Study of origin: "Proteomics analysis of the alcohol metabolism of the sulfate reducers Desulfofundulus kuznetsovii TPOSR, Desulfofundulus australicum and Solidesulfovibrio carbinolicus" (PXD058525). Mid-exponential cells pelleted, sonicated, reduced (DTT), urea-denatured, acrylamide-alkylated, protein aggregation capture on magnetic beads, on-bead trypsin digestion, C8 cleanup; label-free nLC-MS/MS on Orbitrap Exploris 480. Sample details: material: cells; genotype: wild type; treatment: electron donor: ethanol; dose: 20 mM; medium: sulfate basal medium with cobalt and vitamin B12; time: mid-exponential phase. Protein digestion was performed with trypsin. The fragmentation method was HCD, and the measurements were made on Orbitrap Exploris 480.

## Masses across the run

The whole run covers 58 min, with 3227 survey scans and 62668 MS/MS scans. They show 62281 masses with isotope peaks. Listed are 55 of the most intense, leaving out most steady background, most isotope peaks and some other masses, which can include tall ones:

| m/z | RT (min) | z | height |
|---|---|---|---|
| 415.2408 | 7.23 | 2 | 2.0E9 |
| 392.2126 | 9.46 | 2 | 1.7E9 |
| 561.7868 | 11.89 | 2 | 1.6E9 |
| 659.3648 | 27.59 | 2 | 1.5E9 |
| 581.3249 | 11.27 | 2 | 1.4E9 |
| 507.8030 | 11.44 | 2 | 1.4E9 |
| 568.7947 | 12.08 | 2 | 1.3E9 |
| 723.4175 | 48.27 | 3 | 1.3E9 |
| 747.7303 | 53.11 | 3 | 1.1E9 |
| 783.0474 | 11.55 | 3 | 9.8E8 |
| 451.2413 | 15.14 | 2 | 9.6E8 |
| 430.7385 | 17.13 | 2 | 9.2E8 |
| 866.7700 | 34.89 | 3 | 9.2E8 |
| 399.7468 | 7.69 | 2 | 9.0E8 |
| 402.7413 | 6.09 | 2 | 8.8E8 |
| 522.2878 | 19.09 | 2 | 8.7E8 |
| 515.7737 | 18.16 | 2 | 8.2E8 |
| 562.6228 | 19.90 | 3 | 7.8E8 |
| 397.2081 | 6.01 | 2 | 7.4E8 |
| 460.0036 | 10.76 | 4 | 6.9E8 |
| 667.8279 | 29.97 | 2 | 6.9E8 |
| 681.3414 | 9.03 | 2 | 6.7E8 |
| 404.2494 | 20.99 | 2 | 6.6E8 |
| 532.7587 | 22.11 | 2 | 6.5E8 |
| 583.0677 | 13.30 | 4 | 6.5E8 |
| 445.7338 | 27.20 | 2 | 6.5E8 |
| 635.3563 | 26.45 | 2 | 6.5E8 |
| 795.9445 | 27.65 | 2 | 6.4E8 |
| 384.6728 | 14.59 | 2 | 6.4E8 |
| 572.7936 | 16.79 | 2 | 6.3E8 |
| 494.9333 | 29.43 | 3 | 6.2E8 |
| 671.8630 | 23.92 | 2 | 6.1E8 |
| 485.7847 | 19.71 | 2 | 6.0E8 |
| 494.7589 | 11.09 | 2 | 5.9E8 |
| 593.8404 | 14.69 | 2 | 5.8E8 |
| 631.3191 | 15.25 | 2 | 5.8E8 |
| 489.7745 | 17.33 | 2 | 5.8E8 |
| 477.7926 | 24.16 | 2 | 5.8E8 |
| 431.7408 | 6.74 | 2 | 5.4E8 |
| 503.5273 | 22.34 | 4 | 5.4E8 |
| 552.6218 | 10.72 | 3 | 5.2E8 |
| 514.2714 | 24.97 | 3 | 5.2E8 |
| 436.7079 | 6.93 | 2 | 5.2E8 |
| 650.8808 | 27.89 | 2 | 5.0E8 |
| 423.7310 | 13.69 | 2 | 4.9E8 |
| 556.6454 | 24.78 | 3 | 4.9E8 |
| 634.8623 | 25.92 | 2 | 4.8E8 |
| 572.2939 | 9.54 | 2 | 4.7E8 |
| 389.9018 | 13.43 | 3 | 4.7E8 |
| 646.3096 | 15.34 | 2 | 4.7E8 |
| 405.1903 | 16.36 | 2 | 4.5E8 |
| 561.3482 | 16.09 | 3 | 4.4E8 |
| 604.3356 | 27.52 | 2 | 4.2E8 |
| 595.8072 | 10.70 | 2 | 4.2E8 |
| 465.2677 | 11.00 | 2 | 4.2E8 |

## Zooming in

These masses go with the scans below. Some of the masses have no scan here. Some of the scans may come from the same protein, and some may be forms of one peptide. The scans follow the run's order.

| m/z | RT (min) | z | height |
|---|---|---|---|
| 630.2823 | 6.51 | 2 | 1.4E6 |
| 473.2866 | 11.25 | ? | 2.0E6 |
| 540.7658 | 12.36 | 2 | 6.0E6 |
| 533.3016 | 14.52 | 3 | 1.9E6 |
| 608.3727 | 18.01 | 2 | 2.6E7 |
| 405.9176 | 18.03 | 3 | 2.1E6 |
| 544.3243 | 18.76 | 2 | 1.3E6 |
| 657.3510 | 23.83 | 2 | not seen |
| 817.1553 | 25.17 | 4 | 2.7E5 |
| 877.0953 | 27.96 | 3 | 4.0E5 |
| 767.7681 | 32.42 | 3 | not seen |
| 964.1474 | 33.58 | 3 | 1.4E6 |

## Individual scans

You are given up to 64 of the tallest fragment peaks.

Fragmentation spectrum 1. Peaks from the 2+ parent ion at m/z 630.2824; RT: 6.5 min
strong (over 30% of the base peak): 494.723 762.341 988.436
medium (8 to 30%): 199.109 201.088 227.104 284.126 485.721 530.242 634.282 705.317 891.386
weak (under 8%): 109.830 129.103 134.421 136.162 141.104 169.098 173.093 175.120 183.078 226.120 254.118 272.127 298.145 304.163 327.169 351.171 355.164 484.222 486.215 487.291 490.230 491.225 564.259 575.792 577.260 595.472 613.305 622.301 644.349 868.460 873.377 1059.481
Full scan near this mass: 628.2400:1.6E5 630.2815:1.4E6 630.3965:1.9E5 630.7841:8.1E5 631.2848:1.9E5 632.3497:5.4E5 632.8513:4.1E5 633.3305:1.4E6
Rank 1: EAAPEGAGSGEER [0.99]
Protein: ATP-dependent Clp protease ATP-binding subunit ClpA (clpA, A0A4P6HKV8, Solidesulfovibrio carbinolicus)
Peak assignments: 175.120: y1, 304.163: y2, 490.230: y4, 577.260: y5, 634.282: y6, 705.317: y7, 762.341: y8, 891.386: y9, 988.436: y10, 494.723: y10 2+, 1059.481: y11, 530.242: y11 2+, 201.088: b2, 272.127: b3, 873.377: y9-H2O, 485.721: y10-H2O 2+, 486.215: y10-NH3 2+, 183.078: b2-H2O, 254.118: b3-H2O, 351.171: b4-H2O, 173.093: a2, 141.104: internal-AP-CO, 169.098: internal-AP, 199.109: internal-PE-CO, 227.104: internal-PE, 284.126: internal-PEG, 355.164: internal-APEG

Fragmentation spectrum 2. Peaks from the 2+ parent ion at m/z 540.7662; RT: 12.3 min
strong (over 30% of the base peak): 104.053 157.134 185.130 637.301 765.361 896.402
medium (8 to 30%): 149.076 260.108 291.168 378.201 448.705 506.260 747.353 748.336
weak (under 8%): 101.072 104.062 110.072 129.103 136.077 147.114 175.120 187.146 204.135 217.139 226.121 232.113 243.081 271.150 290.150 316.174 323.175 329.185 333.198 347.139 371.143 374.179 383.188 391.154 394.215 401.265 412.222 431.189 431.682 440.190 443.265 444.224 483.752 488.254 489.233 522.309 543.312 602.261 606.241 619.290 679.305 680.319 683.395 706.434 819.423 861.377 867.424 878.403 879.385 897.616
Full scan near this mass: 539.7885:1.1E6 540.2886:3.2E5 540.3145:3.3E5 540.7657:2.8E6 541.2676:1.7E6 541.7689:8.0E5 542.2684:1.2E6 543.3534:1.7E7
Rank 1: AIMQMQSSGK [0.99]
Protein: ATP-dependent Clp protease ATP-binding subunit ClpA (clpA, A0A4P6HKV8, Solidesulfovibrio carbinolicus)
Peak assignments: 147.114: y1, 204.135: y2, 291.168: y3, 378.201: y4, 506.260: y5, 637.301: y6, 765.361: y7, 383.188: y7 2+, 896.402: y8, 448.705: y8 2+, 185.130: b2, 316.174: b3, 129.103: y1-H2O, 488.254: y5-H2O, 489.233: y5-NH3, 619.290: y6-H2O, 747.353: y7-H2O, 748.336: y7-NH3, 374.179: y7-H2O 2+, 440.190: y8-NH3 2+, 157.134: a2, 232.113: internal-MQ-CO, 260.108: internal-MQ, 347.139: internal-MQS, 101.072: Imm-Q, 104.053: Imm-M

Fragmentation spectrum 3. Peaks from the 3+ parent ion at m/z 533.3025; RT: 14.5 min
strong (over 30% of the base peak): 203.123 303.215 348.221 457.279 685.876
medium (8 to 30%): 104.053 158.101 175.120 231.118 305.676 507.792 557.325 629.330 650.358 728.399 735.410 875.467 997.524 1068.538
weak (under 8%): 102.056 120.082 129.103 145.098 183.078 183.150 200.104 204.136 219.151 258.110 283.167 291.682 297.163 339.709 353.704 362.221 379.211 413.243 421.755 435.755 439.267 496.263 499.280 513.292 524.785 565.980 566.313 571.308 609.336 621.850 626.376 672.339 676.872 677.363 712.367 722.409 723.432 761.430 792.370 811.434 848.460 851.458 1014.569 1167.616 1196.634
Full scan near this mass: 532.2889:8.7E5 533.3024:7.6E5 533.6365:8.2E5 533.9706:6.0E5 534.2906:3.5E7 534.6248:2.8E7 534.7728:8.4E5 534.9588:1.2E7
Rank 1: RKNNPIFVGDPGVGK [0.99]
Protein: ATP-dependent Clp protease ATP-binding subunit ClpA (clpA, A0A4P6HKV8, Solidesulfovibrio carbinolicus)
Peak assignments: 204.136: y2, 457.279: y5, 629.330: y7, 728.399: y8, 875.467: y9, 513.292: b4, 305.676: b5 2+, 723.432: b6, 362.221: b6 2+, 435.755: b7 2+, 571.308: b10 2+, 129.103: y1-H2O, 496.263: b4-NH3, 297.163: b5-NH3 2+, 353.704: b6-NH3 2+, 120.082: Imm-F

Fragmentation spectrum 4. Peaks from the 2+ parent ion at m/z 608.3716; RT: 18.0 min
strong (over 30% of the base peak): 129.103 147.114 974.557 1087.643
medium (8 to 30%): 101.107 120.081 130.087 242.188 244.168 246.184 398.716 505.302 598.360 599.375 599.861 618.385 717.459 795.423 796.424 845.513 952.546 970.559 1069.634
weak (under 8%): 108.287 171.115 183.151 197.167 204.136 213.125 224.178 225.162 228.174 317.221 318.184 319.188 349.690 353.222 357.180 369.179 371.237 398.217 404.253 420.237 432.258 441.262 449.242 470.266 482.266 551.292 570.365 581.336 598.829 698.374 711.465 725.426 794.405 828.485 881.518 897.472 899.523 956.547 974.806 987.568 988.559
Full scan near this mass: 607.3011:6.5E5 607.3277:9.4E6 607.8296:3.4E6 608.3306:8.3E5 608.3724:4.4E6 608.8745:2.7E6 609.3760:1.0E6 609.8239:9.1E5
Rank 1: KLEQVLTSAVK [0.99]
Protein: ATP-dependent Clp protease ATP-binding subunit ClpA (clpA, A0A4P6HKV8, Solidesulfovibrio carbinolicus)
Peak assignments: 147.114: y1, 246.184: y2, 317.221: y3, 404.253: y4, 505.302: y5, 618.385: y6, 717.459: y7, 845.513: y8, 974.557: y9, 1087.643: y10, 242.188: b2, 598.360: b5, 899.523: b8, 970.559: b9, 1069.634: b10, 129.103: y1-H2O, 130.087: y1-NH3, 228.174: y2-H2O, 828.485: y8-NH3, 956.547: y9-H2O, 224.178: b2-H2O, 225.162: b2-NH3, 353.222: b3-H2O, 482.266: b4-NH3, 581.336: b5-NH3, 881.518: b8-H2O, 441.262: b8-H2O 2+, 952.546: b9-H2O, 101.107: a1, 570.365: a5, 599.861: parent-NH3 2+, 171.115: internal-AV, 357.180: internal-EQV, 470.266: internal-LEQV

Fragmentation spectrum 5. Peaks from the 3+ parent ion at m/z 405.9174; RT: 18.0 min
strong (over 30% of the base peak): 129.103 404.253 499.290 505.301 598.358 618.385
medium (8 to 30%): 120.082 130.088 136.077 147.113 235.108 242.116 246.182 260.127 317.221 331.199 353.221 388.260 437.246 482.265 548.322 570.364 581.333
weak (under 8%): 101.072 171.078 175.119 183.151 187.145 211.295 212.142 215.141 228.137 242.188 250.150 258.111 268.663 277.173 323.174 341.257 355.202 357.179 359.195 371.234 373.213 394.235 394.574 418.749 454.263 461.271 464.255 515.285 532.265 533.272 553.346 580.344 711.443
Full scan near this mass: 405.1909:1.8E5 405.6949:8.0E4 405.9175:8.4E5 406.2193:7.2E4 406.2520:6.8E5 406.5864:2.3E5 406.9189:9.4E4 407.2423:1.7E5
Same neutral mass as scan 4, in a different charge state and at about the same time. The peaks in common include scan 4's b2, b5, y1, y2, y3, y4, y5 and y6.
Rank 1: KLEQVLTSAVK [0.99]
Protein: ATP-dependent Clp protease ATP-binding subunit ClpA (clpA, A0A4P6HKV8, Solidesulfovibrio carbinolicus)
Peak assignments: 147.113: y1, 246.182: y2, 317.221: y3, 404.253: y4, 505.301: y5, 618.385: y6, 242.188: b2, 371.234: b3, 499.290: b4, 250.150: b4 2+, 598.358: b5, 711.443: b6, 129.103: y1-H2O, 130.088: y1-NH3, 353.221: b3-H2O, 482.265: b4-NH3, 580.344: b5-H2O, 581.333: b5-NH3, 570.364: a5, 187.145: internal-LT-CO, 215.141: internal-LT, 228.137: internal-QV, 242.116: internal-TSA-H2O, 258.111: internal-EQ, 260.127: internal-TSA, 357.179: internal-EQV, 359.195: internal-TSAV, 373.213: internal-LTSA, 101.072: Imm-Q

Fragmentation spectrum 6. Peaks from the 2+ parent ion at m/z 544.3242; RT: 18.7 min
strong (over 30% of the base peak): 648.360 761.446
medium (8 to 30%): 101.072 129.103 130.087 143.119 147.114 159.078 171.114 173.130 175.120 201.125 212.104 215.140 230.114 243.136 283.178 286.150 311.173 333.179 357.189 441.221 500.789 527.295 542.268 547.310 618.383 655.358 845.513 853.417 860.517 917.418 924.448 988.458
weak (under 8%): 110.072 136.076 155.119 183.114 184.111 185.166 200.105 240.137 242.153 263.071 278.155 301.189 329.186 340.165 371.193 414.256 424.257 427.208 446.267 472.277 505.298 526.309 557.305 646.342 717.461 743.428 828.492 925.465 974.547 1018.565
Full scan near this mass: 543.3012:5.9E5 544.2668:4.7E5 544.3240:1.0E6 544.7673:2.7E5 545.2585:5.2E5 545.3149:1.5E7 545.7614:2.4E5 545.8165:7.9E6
Compared with scan 4, this peptide measures about 128.09 Da lighter. Recurring here: scan 4's y1, y5, y6, y7, y8 and y9.
Rank 1: LEQVLTSAVK [0.90]
Protein: ATP-dependent Clp protease ATP-binding subunit ClpA (clpA, A0A4P6HKV8, Solidesulfovibrio carbinolicus)
Peak assignments: 147.114: y1, 505.298: y5, 618.383: y6, 717.461: y7, 845.513: y8, 974.547: y9, 243.136: b2, 371.193: b3, 129.103: y1-H2O, 130.087: y1-NH3, 828.492: y8-NH3, 414.256: y8-H2O 2+, 215.140: a2, 101.072: Imm-Q
Apparently also in the isolation window: AGTVITTLGEK, 2+, precursor 545.31. Ions: 230.114: b3, 329.186: b4, 333.179: y3, 547.310: y5, 648.360: y6, 761.446: y7, 860.517: y8

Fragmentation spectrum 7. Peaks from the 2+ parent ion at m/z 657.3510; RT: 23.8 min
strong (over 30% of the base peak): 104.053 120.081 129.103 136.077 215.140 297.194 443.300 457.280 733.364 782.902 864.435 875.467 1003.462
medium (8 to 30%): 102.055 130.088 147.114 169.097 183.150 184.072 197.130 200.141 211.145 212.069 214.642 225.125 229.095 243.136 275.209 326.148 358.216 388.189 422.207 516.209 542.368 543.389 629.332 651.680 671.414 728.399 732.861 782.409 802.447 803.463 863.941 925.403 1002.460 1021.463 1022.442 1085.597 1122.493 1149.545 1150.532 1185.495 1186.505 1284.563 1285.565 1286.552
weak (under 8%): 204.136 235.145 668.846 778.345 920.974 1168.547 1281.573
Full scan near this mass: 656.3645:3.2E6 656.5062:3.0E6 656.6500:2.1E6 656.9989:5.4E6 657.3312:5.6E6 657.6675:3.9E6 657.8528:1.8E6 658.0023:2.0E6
Compared with scan 3, the neutral mass is about 284.20 Da lighter. Shared peaks include scan 3's y2, y5, y7, y8 and y9. Moved by the same mass: that scan's b4 to 229.095 (b2 here).
Rank 1: NNPIFVGDPGVGK [0.99]
Protein: ATP-dependent Clp protease ATP-binding subunit ClpA (clpA, A0A4P6HKV8, Solidesulfovibrio carbinolicus)
Peak assignments: 147.114: y1, 204.136: y2, 457.280: y5, 629.332: y7, 728.399: y8, 875.467: y9, 1085.597: y11, 229.095: b2, 326.148: b3, 129.103: y1-H2O, 130.088: y1-NH3, 212.069: b2-NH3, 422.207: b4-NH3, 358.216: internal-PIF, 120.081: Imm-F

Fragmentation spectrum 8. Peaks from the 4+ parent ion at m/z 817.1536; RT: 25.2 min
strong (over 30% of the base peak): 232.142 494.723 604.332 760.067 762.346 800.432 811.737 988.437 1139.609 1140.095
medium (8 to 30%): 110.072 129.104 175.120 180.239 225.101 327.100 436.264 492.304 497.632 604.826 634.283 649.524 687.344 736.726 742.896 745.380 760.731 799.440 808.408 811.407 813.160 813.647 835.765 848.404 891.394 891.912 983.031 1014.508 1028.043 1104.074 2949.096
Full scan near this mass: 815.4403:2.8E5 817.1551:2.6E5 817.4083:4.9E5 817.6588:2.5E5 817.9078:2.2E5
Against scan 1, the neutral mass is about 2006.04 Da heavier. Shared peaks include that scan's y1, y6, y8, y9, y10 and y10 2+.
Rank 1: SHGISRLDVLEYISHGGGKEAAPEGAGSGEER [0.90]
Protein: ATP-dependent Clp protease ATP-binding subunit ClpA (clpA, A0A4P6HKV8, Solidesulfovibrio carbinolicus)
Peak assignments: 175.120: y1, 634.283: y6, 762.346: y8, 891.394: y9, 988.437: y10, 494.723: y10 2+, 848.404: y18 2+, 891.912: y19 2+, 1014.508: y30 3+, 225.101: b2, 604.332: b11 2+, 1104.074: b21 2+, 1139.609: b22 2+, 760.067: b22 3+, 110.072: Imm-H

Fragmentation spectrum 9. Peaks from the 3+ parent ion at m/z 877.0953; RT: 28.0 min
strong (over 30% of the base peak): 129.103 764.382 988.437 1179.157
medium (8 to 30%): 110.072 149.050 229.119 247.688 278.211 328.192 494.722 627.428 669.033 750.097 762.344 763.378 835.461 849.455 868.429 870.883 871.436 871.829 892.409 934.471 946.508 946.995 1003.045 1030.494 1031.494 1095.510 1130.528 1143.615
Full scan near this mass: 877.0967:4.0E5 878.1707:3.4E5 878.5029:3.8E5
Rank 1: LDVLEYISHGGGKEAAPEGAGSGEER selected as M+1 [0.60]; something unlisted [0.40]
Protein: ATP-dependent Clp protease ATP-binding subunit ClpA (clpA, A0A4P6HKV8, Solidesulfovibrio carbinolicus), if the peptide is right
Peak assignments: 762.344: y8, 988.437: y10, 494.722: y10 2+, 1130.528: y12, 229.119: b2, 328.192: b3, 110.072: Imm-H

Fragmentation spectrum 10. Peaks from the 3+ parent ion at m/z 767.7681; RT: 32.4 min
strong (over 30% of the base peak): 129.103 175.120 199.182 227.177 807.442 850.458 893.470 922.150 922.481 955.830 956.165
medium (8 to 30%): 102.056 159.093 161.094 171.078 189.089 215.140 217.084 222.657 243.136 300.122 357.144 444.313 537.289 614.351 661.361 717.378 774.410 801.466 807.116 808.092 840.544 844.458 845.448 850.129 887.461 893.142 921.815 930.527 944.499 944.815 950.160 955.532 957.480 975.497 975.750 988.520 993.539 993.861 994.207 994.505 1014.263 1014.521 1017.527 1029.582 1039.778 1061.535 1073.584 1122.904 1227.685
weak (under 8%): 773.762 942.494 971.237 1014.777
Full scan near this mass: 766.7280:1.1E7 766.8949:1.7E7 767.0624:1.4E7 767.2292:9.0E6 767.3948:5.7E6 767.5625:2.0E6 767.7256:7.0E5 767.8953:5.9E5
Rank 1: RFQKIDVGEPTVEEAVEILK selected as M+1 [0.40]; something unlisted [0.60]
Protein: ATP-dependent Clp protease ATP-binding subunit ClpA (clpA, A0A4P6HKV8, Solidesulfovibrio carbinolicus), if the peptide is right
Peak assignments: 801.466: y7, 930.527: y8, 1029.582: y9, 1227.685: y11, 614.351: y11 2+, 1073.584: b9, 537.289: b9 2+, 129.103: y1-H2O, 102.056: Imm-E

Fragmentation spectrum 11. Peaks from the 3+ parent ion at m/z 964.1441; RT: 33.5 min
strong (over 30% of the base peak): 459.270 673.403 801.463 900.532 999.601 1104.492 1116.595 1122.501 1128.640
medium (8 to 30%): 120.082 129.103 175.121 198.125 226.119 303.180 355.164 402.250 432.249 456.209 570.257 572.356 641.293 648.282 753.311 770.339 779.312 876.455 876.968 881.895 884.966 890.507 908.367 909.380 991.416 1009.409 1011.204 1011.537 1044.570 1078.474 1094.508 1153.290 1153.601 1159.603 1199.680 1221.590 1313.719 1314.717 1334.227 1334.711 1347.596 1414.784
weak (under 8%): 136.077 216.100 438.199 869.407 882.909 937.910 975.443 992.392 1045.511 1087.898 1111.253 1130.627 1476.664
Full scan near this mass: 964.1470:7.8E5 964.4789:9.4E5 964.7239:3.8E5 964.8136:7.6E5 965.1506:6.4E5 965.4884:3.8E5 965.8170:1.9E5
Rank 1: FFTDHMETLPQETNAEVVQTLGVQR [0.99]
Protein: ATP-dependent Clp protease ATP-binding subunit ClpA (clpA, A0A4P6HKV8, Solidesulfovibrio carbinolicus)
Peak assignments: 175.121: y1, 303.180: y2, 402.250: y3, 459.270: y4, 572.356: y5, 673.403: y6, 801.463: y7, 900.532: y8, 999.601: y9, 1128.640: y10, 1199.680: y11, 1313.719: y12, 1414.784: y13, 884.966: y16 2+, 648.282: b5, 908.367: b7, 1009.409: b8, 1122.501: b9, 1347.596: b11, 1476.664: b12, 881.895: b15 2+, 876.455: y16-NH3 2+, 991.416: b8-H2O, 1104.492: b9-H2O, 937.910: b16-NH3 2+, 1094.508: a9, 198.125: internal-PQ-CO, 216.100: internal-TN, 226.119: internal-PQ, 355.164: internal-PQE, 456.209: internal-PQET, 570.257: internal-PQETN, 641.293: internal-PQETNA, 120.082: Imm-F, 1314.717: y12 M+1

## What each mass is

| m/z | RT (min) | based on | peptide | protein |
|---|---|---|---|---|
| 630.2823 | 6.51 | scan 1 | EAAPEGAGSGEER | clpA |
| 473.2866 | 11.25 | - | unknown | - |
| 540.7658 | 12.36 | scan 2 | AIMQMQSSGK | clpA |
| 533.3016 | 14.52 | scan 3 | RKNNPIFVGDPGVGK | clpA |
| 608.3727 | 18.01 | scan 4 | KLEQVLTSAVK | clpA |
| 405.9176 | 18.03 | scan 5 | KLEQVLTSAVK | clpA |
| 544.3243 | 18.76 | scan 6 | LEQVLTSAVK | clpA |
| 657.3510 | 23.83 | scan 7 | NNPIFVGDPGVGK | clpA |
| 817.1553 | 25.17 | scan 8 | SHGISRLDVLEYISHGGGKEAAPEGAGSGEER | clpA |
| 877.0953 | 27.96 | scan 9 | LDVLEYISHGGGKEAAPEGAGSGEER selected as M+1 (uncertain) | clpA, if the peptide is right |
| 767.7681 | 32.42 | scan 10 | RFQKIDVGEPTVEEAVEILK selected as M+1 (only a guess) | clpA, if the peptide is right |
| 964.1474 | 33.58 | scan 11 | FFTDHMETLPQETNAEVVQTLGVQR | clpA |

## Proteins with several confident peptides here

- Scans 1, 2, 3, 4, 5, 6, 7, 8 and 11: 8 peptides of ATP-dependent Clp protease ATP-binding subunit ClpA (clpA, A0A4P6HKV8, Solidesulfovibrio carbinolicus). These scans cover residues 5-15, 61-85, 90-99, 125-156 and 202-216 of its 762 residues. Scans 9 and 10 may belong here too.